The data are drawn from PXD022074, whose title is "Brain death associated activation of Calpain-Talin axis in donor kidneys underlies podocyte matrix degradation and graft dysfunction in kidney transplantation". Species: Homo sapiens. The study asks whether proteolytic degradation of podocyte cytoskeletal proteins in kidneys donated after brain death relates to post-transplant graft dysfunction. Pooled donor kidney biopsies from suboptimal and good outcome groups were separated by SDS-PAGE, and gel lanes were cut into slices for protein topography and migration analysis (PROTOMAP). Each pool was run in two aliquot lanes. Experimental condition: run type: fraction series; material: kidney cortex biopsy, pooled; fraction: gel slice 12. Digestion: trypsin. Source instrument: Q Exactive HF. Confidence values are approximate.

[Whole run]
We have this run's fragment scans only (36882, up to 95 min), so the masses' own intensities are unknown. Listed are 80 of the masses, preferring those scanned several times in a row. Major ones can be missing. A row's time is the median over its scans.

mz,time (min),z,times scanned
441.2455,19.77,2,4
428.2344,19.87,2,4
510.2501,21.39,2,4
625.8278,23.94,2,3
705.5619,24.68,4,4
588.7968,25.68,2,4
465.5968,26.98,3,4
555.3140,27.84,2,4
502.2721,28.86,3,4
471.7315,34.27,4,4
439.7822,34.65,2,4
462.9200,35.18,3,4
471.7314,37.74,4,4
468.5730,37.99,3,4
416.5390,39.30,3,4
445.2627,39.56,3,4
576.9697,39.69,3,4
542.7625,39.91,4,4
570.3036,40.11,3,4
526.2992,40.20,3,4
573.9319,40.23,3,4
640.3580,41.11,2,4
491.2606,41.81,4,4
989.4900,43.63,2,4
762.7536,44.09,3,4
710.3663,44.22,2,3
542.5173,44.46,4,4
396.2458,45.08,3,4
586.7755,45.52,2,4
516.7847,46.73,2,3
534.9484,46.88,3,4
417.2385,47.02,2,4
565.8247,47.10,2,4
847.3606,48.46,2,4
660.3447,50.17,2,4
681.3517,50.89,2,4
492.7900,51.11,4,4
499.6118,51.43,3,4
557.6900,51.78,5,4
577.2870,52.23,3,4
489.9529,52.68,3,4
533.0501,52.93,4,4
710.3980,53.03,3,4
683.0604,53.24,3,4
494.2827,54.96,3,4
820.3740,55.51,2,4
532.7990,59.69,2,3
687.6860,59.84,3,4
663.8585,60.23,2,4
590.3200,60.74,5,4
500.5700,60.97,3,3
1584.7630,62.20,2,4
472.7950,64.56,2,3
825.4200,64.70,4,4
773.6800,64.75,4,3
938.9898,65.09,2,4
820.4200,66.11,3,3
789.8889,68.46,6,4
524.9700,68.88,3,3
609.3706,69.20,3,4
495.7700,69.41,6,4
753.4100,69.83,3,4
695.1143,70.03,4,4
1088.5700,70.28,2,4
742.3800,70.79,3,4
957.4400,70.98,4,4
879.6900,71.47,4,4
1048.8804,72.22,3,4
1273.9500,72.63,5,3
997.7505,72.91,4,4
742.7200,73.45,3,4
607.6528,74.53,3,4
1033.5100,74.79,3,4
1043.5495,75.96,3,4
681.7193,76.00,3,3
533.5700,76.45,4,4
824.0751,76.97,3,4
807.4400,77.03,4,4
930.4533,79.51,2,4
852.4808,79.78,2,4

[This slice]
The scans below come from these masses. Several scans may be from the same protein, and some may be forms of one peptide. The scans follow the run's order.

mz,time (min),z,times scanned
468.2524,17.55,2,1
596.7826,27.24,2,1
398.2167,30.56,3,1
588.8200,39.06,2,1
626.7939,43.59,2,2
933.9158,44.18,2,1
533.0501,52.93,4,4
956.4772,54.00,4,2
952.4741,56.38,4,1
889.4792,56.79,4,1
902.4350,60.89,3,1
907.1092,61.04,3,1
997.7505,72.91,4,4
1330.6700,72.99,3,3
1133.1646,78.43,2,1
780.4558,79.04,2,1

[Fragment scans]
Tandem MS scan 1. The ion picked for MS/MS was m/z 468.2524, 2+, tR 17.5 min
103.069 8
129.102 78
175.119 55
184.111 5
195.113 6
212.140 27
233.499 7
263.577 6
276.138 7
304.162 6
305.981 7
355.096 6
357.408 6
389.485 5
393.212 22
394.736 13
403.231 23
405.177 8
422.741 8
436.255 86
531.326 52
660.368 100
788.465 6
Peptide: M[Oxidation]KEKVER
How sure: 99%
Annotation: y1 (175.12) | b2-CH4SO (212.14) | b2 (276.14) | y2 (304.16) | y6++ (394.74) | y3 (403.23) | b3 (405.18) | p-CH4SO++ (436.26) | y4 (531.33) | y5 (660.37) | y6 (788.47)

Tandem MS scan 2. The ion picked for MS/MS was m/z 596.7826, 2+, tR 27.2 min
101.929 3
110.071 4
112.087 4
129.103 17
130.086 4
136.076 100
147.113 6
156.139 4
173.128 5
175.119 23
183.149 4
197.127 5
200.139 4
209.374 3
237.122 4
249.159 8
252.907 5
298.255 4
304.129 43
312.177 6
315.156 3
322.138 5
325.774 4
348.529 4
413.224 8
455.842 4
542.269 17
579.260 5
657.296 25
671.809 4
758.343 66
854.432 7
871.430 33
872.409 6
Peptide: GTYLTDETHR
How sure: 99%
Annotation: H immonium (110.07) | R-NH3 immonium (112.09) | Y immonium (136.08) | y1 (175.12) | b3-H2O (304.13) | y2 (312.18) | b3 (322.14) | y3 (413.22) | y4 (542.27) | y5 (657.30) | y6 (758.34) | y7 (871.43)

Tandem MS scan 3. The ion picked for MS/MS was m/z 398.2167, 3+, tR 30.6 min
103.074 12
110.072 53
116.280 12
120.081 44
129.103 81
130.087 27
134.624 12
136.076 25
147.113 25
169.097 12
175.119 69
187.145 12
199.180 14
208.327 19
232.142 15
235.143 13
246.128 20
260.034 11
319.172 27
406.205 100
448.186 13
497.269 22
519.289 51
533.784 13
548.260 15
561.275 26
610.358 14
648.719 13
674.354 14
Peptide: GM[Oxidation]DKILLSSGR
How sure: 99%
Annotation: y1 (175.12) | y2 (232.14) | y3 (319.17) | y4 (406.21) | b4 (448.19) | b5-CH4SO (497.27) | y5 (519.29) | b5 (561.28) | b6-CH4SO (610.36) | b6 (674.35)

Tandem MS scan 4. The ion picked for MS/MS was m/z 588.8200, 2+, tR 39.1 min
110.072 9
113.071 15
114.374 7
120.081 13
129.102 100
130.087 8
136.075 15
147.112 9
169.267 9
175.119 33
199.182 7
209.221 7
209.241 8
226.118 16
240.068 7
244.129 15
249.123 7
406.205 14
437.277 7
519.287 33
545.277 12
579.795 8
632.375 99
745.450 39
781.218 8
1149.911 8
Compared with scan 3, this peptide measures about 16.00 Da lighter. The peaks in common include that scan's y1, y4 and y5. Moved by the same mass: that scan's b5 to 545.28.
Peptide: GMDKILLSSGR
How sure: 90%
Annotation: y1 (175.12) | DK internal (244.13) | y4 (406.21) | y8++ (437.28) | y5 (519.29) | b5 (545.28) | y6 (632.38) | y7 (745.45)

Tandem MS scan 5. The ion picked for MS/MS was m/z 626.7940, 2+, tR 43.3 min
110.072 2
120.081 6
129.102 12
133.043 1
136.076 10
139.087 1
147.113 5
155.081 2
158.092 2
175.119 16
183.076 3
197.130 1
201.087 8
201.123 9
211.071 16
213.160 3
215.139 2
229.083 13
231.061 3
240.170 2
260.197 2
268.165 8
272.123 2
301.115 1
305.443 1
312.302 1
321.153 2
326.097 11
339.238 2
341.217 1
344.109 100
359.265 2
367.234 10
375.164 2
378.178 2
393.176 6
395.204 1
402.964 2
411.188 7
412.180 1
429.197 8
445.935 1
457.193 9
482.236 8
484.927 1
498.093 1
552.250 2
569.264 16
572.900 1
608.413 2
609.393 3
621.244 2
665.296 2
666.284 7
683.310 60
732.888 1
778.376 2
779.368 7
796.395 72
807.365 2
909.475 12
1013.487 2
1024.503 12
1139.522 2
Peptide: [Acetyl]-ADDIINSSGYR
How sure: 85%
Annotation: Y immonium (136.08) | y1-NH3 (158.09) | y1 (175.12) | a2 (201.09) | b2-H2O (211.07) | b2 (229.08) | DD internal (231.06) | y2-NH3 (321.15) | b3-H2O (326.10) | IIN internal (341.22) | b3 (344.11) | y3-NH3 (378.18) | y3 (395.20) | a4 (429.20) | b4 (457.19) | y4 (482.24) | y5 (569.26) | y6-H2O (665.30) | y6-NH3 (666.28) | y6 (683.31) | y7-H2O (778.38) | y7-NH3 (779.37) | y7 (796.40) | y8 (909.48) | y9 (1024.50) | y10 (1139.52)

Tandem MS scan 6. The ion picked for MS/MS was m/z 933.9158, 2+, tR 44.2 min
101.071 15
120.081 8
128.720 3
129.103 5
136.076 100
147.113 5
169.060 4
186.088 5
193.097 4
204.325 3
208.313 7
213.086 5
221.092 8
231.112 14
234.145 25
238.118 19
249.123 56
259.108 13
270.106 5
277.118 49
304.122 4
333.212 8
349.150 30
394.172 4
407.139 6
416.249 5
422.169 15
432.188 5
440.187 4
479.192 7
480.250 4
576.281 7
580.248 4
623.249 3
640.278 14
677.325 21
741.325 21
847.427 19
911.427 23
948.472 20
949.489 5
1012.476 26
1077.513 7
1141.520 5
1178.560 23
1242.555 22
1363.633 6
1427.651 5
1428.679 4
Peptide: EFYGQTETGLTC[Carbamidomethyl]M[Oxidation]VSK
How sure: 99%
Annotation: Q immonium (101.07) | F immonium (120.08) | y1-H2O (129.10) | Y immonium (136.08) | y1 (147.11) | GQ internal (186.09) | YG-CO internal (193.10) | YG internal (221.09) | y2 (234.15) | a2 (249.12) | b2-H2O (259.11) | b2 (277.12) | y3 (333.21) | YGQ internal (349.15) | C[Carbamidomethyl]M[Oxidation]V internal (407.14) | y4-CH4SO (416.25) | b3-H2O (422.17) | GLTC[Carbamidomethyl] internal (432.19) | b3 (440.19) | b4-H2O (479.19) | y4 (480.25) | y5-CH4SO (576.28) | y5-NH3 (623.25) | y5 (640.28) | y6-CH4SO (677.33) | y6 (741.33) | y8-CH4SO (847.43) | y8 (911.43) | y9 (1012.48) | y10 (1141.52) | y11 (1242.56) | y13 (1427.65)

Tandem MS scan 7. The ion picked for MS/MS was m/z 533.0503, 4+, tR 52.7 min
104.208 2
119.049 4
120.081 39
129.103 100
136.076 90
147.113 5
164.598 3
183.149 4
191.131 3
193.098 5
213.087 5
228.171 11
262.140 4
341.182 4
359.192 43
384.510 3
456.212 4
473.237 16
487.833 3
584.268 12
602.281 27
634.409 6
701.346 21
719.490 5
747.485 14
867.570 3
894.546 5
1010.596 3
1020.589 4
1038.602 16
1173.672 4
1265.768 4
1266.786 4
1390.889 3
Peptide: VKPIRPIGIFSGYVENPDK
How sure: 99%
Annotation: F immonium (120.08) | y1-H2O (129.10) | Y immonium (136.08) | y1 (147.11) | PD internal (213.09) | b2 (228.17) | y2 (262.14) | y3-H2O (341.18) | y3 (359.19) | y4-NH3 (456.21) | y4 (473.24) | b9++ (487.83) | y5-H2O (584.27) | y5 (602.28) | y6 (701.35) | b12 (1265.77)

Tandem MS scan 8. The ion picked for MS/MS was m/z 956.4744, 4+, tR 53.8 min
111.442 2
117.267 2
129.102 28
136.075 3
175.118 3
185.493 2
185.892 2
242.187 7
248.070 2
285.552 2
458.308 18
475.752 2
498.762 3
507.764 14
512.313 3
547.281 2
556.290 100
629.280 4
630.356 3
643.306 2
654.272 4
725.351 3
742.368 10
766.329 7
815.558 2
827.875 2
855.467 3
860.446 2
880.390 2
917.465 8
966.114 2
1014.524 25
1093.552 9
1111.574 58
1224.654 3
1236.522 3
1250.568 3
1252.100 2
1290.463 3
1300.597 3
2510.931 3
Peptide: IKPGYM[Oxidation]GTAASC[Carbamidomethyl]YDVQVIDDKGNVLPPGTEGDIGIR
How sure: 90%
Annotation: Y immonium (136.08) | y1 (175.12) | b2 (242.19) | SC[Carbamidomethyl] internal (248.07) | y4 (458.31) | y10-H2O++ (498.76) | y10++ (507.76) | y11++ (556.29) | y6 (630.36) | y7-NH3 (742.37) | b14++ (766.33) | y8 (860.45) | y9 (917.47) | y10 (1014.52) | y11 (1111.57) | y12 (1224.65) | b12-NH3 (1236.52) | b23++ (1250.57)

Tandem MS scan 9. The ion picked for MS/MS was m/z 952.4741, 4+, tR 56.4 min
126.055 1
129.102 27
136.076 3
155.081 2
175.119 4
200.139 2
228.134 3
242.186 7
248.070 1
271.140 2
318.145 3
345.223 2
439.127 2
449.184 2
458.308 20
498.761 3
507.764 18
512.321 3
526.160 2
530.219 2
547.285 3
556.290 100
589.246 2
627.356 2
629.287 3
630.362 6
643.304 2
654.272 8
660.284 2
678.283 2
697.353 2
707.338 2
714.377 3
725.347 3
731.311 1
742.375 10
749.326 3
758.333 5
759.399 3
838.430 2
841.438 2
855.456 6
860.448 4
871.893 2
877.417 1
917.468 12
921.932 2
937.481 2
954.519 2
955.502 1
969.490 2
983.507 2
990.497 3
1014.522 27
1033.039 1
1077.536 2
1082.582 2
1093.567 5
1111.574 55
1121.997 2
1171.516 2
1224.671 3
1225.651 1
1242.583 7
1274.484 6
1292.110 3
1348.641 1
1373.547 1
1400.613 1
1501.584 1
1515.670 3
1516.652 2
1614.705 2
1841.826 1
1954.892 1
Compared with scan 8, this peptide measures about 16.00 Da lighter. Recurring here: scan 8's y6, y8, y9, y10, y10++, y11, y11++ and y12. Shifted by that mass, divided by the ion's charge: that scan's b14++ to 758.33, b23++ to 1242.58.
Peptide: IKPGYMGTAASC[Carbamidomethyl]YDVQVIDDKGNVLPPGTEGDIGIR
How sure: 98%
Annotation: Y immonium (136.08) | PG internal (155.08) | y1 (175.12) | VQ-CO internal (200.14) | VQ internal (228.13) | b2 (242.19) | SC[Carbamidomethyl] internal (248.07) | GNV internal (271.14) | PGY internal (318.15) | y3 (345.22) | C[Carbamidomethyl]YD internal (439.13) | PGYM internal (449.18) | y4 (458.31) | y10-H2O++ (498.76) | y10++ (507.76) | SC[Carbamidomethyl]YD internal (526.16) | y11-H2O++ (547.29) | y11++ (556.29) | y6 (630.36) | y7-NH3 (742.38) | b14-H2O++ (749.33) | b14++ (758.33) | y7 (759.40) | y8 (860.45) | b16++ (871.89) | y9 (917.47) | y19++ (983.51) | b10 (990.50) | y10 (1014.52) | y20++ (1033.04) | b11 (1077.54) | y11-H2O (1093.57) | y11 (1111.57) | y12 (1224.67) | b23++ (1242.58) | b24++ (1292.11) | b25++ (1348.64) | b13 (1400.61) | b14 (1515.67) | b15 (1614.71) | b17 (1841.83)

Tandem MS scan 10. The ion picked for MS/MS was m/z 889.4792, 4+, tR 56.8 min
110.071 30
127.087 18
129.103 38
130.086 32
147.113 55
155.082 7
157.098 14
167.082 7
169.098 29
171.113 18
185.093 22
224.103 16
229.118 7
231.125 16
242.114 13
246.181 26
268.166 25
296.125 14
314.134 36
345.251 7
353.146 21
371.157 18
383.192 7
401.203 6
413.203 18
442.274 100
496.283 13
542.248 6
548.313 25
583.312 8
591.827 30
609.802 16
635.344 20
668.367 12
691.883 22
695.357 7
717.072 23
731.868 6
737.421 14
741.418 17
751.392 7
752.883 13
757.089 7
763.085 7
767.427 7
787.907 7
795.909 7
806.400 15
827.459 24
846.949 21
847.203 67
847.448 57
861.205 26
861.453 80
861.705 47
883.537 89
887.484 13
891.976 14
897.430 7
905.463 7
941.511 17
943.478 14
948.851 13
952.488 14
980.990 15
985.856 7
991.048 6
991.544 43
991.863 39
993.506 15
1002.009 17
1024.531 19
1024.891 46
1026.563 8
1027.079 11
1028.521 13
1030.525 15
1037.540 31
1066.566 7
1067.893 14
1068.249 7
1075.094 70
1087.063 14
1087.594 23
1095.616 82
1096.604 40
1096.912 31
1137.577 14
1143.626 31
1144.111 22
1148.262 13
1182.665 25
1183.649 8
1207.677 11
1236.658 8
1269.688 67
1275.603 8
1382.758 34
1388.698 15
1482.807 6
Peptide: IGPSEVENALMKHPAVVETAVISSPDPVRGEVVK
How sure: 99%
Annotation: H immonium (110.07) | GP-CO internal (127.09) | y1-H2O (129.10) | y1-NH3 (130.09) | y1 (147.11) | GP internal (155.08) | PS-CO internal (157.10) | PS-H2O internal (167.08) | PA internal (169.10) | b2 (171.11) | PS internal (185.09) | GPS-H2O internal (224.10) | EV internal (229.12) | GPS internal (242.11) | y2 (246.18) | b3 (268.17) | PSE-H2O internal (296.13) | PSE internal (314.13) | y3 (345.25) | GPSE internal (371.16) | VETA internal (401.20) | PSEV internal (413.20) | y8++ (442.27) | PSEVE internal (542.25) | y10++ (548.31) | b6 (583.31) | y11++ (591.83) | y12++ (635.34) | y13++ (691.88) | b13-NH3++ (695.36) | y21+++ (717.07) | y14++ (741.42) | b15++ (787.91) | y16++ (827.46) | y32++++ (846.95) | y32++++ isotope (847.20) | y32++++ 2nd isotope (847.45) | y33++++ (861.21) | y33++++ isotope (861.45) | y33++++ 2nd isotope (861.71) | y8 (883.54) | y17++ (891.98) | b9 (897.43) | y18++ (941.51) | y19++ (991.05) | y28+++ (991.54) | b10-NH3 (993.51) | b19++ (1002.01) | y20++ (1026.56) | b20-H2O++ (1028.52) | b20++ (1037.54) | y21-NH3++ (1066.57) | y21++ (1075.09) | b21++ (1087.06) | y10 (1095.62) | b22++ (1143.63) | y11 (1182.67) | y23++ (1207.68) | y12 (1269.69) | y13 (1382.76) | b13-H2O (1388.70)

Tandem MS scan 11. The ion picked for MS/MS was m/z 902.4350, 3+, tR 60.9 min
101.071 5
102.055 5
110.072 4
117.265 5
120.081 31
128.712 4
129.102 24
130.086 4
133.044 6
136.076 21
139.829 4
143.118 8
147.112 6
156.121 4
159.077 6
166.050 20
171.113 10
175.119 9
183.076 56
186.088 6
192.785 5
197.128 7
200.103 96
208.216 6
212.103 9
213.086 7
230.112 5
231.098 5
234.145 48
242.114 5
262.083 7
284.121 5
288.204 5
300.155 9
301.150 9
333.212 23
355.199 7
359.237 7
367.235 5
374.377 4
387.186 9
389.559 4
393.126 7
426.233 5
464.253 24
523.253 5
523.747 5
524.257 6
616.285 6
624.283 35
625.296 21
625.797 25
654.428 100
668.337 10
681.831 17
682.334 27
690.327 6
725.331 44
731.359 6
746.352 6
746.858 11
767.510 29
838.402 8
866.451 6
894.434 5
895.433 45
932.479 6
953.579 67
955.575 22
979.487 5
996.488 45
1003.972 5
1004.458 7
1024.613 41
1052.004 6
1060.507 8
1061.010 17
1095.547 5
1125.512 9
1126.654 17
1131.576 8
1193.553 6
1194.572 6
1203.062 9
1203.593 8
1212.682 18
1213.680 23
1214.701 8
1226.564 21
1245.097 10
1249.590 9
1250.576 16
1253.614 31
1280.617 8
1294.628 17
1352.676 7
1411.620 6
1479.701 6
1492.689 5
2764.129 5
Against scan 6, the neutral mass is about 838.47 Da heavier. The peaks in common include that scan's y1, y2 and y3.
Peptide: AQTGLDIREFYGQTETGLTC[Carbamidomethyl]MVSK
How sure: 99%
Annotation: Q immonium (101.07) | E immonium (102.06) | F immonium (120.08) | y1-H2O (129.10) | y1-NH3 (130.09) | C(cam) immonium (133.04) | Y immonium (136.08) | GL-CO internal (143.12) | y1 (147.11) | TG internal (159.08) | GL internal (171.11) | b2-NH3 (183.08) | GQ internal (186.09) | b2 (200.10) | QT-H2O internal (212.10) | TE-H2O internal (213.09) | QT internal (230.11) | TE internal (231.10) | y2 (234.15) | TC[Carbamidomethyl] internal (262.08) | b3-NH3 (284.12) | b3 (301.15) | y3 (333.21) | TGLD internal (387.19) | TC[Carbamidomethyl]M internal (393.13) | y4 (464.25) | y5 (624.28) | b7-NH3 (682.33) | y6 (725.33) | b13-H2O++ (731.36) | y7 (838.40) | y8 (895.43) | y9 (996.49) | y17++ (1003.97) | y18-NH3++ (1052.00) | y18++ (1060.51) | y18++ isotope (1061.01) | y10 (1125.51) | b10 (1131.58) | y21-NH3++ (1194.57) | y21++ (1203.06) | y11 (1226.56) | y22-NH3++ (1245.10) | y22++ (1253.61) | b11 (1294.63) | b13 (1479.70)
Probable co-eluting peptide: KTFSHELSDFGLESTAGEIPVVAIR (3+, m/z 901.80): y1 (175.12) | y2 (288.20) | y3 (359.24) | y6 (654.43) | y7 (767.51) | y9 (953.58) | y10 (1024.61)

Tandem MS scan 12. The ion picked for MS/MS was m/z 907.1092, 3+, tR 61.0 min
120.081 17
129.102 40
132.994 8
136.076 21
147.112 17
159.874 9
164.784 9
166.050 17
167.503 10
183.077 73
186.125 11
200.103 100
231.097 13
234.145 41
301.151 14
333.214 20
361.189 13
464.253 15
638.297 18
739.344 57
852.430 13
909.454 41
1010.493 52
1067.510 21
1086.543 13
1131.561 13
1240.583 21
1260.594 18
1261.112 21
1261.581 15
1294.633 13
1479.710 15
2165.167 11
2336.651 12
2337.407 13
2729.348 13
Compared with scan 11, the neutral mass is about 14.02 Da heavier. Recurring here: scan 11's b3, b10, b11, b13, y1, y2, y3 and y4. Moved by the same mass: that scan's y5 to 638.30, y6 to 739.34, y7 to 852.43, y8 to 909.45, y9 to 1010.49.
Peptide: AQTGLDIREFYGQTETGLTC[Propionamide]MVSK
How sure: 90%
Annotation: F immonium (120.08) | y1-H2O (129.10) | Y immonium (136.08) | y1 (147.11) | b2-NH3 (183.08) | b2 (200.10) | TE internal (231.10) | y2 (234.15) | b3 (301.15) | y3 (333.21) | y4 (464.25) | y5 (638.30) | y6 (739.34) | y7 (852.43) | y8 (909.45) | y9 (1010.49) | y18++ (1067.51) | b10 (1131.56) | y11 (1240.58) | y22++ (1260.59) | b11 (1294.63) | b13 (1479.71)

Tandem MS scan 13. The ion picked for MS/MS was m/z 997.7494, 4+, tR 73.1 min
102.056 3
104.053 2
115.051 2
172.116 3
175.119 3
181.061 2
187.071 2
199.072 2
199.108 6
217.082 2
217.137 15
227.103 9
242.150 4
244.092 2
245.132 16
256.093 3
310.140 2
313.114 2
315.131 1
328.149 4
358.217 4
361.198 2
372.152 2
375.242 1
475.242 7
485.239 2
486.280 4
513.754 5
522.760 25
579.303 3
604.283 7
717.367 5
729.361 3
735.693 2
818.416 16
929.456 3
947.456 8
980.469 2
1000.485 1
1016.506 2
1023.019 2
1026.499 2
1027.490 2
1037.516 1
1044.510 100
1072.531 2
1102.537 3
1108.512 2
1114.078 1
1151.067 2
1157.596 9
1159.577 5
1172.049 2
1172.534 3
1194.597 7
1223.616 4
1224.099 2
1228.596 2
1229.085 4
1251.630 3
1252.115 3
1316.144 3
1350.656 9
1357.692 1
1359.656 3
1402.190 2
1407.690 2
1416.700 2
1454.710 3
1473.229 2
Peptide: MLLQQDLSSYKFPHLQNC[Carbamidomethyl]LAGGESLLPETLENWR
How sure: 99%
Annotation: E immonium (102.06) | M immonium (104.05) | GG internal (115.05) | y1 (175.12) | GE internal (187.07) | ES-H2O internal (199.07) | PE-CO internal (199.11) | ES internal (217.08) | a2 (217.14) | PE internal (227.10) | LQ internal (242.15) | QD internal (244.09) | b2 (245.13) | PET-H2O internal (310.14) | AGGE internal (315.13) | PET internal (328.15) | b3 (358.22) | y2 (361.20) | QQD internal (372.15) | y3 (475.24) | LQQD internal (485.24) | b4 (486.28) | y8-H2O++ (513.75) | y8++ (522.76) | y9++ (579.30) | y4 (604.28) | y5 (717.37) | b6 (729.36) | y6 (818.42) | y7-H2O (929.46) | y7 (947.46) | b9 (1016.51) | y8-H2O (1026.50) | y8-NH3 (1027.49) | y8 (1044.51) | b18++ (1102.54) | y9 (1157.60) | b20++ (1194.60) | b22++ (1251.63) | b23++ (1316.14) | b24-H2O++ (1350.66) | b24++ (1359.66) | b25-NH3++ (1407.69)

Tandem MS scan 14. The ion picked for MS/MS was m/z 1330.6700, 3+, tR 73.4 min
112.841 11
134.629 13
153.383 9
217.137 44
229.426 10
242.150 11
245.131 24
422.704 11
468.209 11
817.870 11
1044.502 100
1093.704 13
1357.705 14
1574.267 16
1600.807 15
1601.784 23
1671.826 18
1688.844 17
Peptide: MLLQQDLSSYKFPHLQNC[Carbamidomethyl]LAGGESLLPETLENWR at M+2
How sure: 30%
Not ruled out: MLLQQDLSSYKFPHLQN[Deamidated]C[Carbamidomethyl]LAGGESLLPETLENWR at M+1 [25%]; MLLQQDLSSYKFPHLQ[Deamidated]NC[Carbamidomethyl]LAGGESLLPETLENWR at M+1 [5%]
Annotation, taking the likeliest candidate: a2 (217.14) | LQ internal (242.15) | b2 (245.13) | y8 (1044.50) | y11 (1357.71) | y14 (1600.81) | y15 (1671.83) | b14 (1688.84)

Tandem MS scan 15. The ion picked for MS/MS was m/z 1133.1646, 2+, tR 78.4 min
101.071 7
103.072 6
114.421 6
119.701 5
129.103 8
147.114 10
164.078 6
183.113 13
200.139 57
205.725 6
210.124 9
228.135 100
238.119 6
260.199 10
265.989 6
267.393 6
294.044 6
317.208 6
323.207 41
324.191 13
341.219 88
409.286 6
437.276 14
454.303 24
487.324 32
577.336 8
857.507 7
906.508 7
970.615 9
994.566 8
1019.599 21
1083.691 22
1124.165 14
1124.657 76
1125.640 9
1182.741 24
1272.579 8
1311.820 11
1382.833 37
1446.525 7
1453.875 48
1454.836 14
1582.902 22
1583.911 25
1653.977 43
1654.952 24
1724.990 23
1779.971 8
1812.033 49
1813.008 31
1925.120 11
Peptide: QVLLSAAEAAEVILRVDNIIK
How sure: 99%
Annotation: a1 (101.07) | y1-H2O (129.10) | y1 (147.11) | a2 (200.14) | b2-H2O (210.12) | b2 (228.14) | y2 (260.20) | b3-H2O (323.21) | b3-NH3 (324.19) | b3 (341.22) | b4-NH3 (437.28) | b4 (454.30) | y4 (487.32) | y7 (857.51) | y17++ (906.51) | y8 (970.62) | b19-H2O++ (994.57) | y19++ (1019.60) | y9 (1083.69) | p-H2O++ (1124.17) | p-NH3++ (1124.66) | y10 (1182.74) | y11 (1311.82) | y12 (1382.83) | y13 (1453.88) | y14 (1582.90) | y14 isotope (1583.91) | y15 (1653.98) | y16 (1724.99) | y17 (1812.03) | y18 (1925.12)

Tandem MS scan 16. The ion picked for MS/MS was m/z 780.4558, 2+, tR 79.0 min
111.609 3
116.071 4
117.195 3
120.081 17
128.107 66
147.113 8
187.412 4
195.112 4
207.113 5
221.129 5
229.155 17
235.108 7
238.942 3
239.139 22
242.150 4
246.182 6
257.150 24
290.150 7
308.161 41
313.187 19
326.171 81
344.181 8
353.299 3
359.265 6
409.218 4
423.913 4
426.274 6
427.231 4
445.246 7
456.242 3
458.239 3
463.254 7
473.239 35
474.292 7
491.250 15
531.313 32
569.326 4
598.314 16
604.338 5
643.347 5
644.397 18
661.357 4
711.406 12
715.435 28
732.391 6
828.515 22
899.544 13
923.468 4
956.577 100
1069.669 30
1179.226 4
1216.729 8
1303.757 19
Peptide: [Acetyl]-LTSFIGAIAIGDLVK
How sure: 90%
Annotation: F immonium (120.08) | a1 (128.11) | y1 (147.11) | SF-CO internal (207.11) | a2 (229.16) | SF internal (235.11) | b2-H2O (239.14) | IGA internal (242.15) | y2 (246.18) | b2 (257.15) | GAIA internal (313.19) | b3-H2O (326.17) | b3 (344.18) | y3 (359.27) | a4 (463.25) | b4-H2O (473.24) | y4 (474.29) | b4 (491.25) | y5 (531.31) | b5 (604.34) | b6-H2O (643.35) | y6 (644.40) | b6 (661.36) | y7 (715.44) | b7 (732.39) | y8 (828.52) | y10 (956.58) | y11 (1069.67) | y12 (1216.73) | y13 (1303.76)

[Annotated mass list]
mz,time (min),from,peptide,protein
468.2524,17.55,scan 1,M[Oxidation]KEKVER,CCT2
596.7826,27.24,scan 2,GTYLTDETHR,CD46
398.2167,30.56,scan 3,GM[Oxidation]DKILLSSGR,CCT2
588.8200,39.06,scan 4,GMDKILLSSGR,CCT2
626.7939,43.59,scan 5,[Acetyl]-ADDIINSSGYR,ACSM2B
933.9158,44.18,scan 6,EFYGQTETGLTC[Carbamidomethyl]M[Oxidation]VSK,ACSM2B
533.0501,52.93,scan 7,VKPIRPIGIFSGYVENPDK,ACSM2B
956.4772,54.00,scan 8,IKPGYM[Oxidation]GTAASC[Carbamidomethyl]YDVQVIDDKGNVLPPGTEGDIGIR,ACSM2B
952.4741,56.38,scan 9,IKPGYMGTAASC[Carbamidomethyl]YDVQVIDDKGNVLPPGTEGDIGIR,ACSM2B
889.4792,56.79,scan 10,IGPSEVENALMKHPAVVETAVISSPDPVRGEVVK,ACSM2B
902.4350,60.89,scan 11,AQTGLDIREFYGQTETGLTC[Carbamidomethyl]MVSK,ACSM2B
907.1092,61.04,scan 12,AQTGLDIREFYGQTETGLTC[Propionamide]MVSK,ACSM2B
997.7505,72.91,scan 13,MLLQQDLSSYKFPHLQNC[Carbamidomethyl]LAGGESLLPETLENWR,ACSM2B
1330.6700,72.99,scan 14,MLLQQDLSSYKFPHLQNC[Carbamidomethyl]LAGGESLLPETLENWR at M+2 (only a guess),"ACSM2B, if the peptide is right"
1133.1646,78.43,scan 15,QVLLSAAEAAEVILRVDNIIK,CCT2
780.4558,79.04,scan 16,[Acetyl]-LTSFIGAIAIGDLVK,CCT2

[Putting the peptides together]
- Scans 1, 3, 4, 15 and 16: 4 peptides of T-complex protein 1 subunit beta (CCT2, P78371). These scans cover residues 26-40, 47-57, 275-281 and 502-522 of its 535 residues.
- Scans 5, 6, 7, 8, 9, 10, 11, 12 and 13: 7 peptides of Acyl-coenzyme A synthetase ACSM2B, mitochondrial (ACSM2B, Q68CK6). These scans cover residues 317-374, 378-432 and 462-506 of its 577 residues. Scan 14 may belong here too.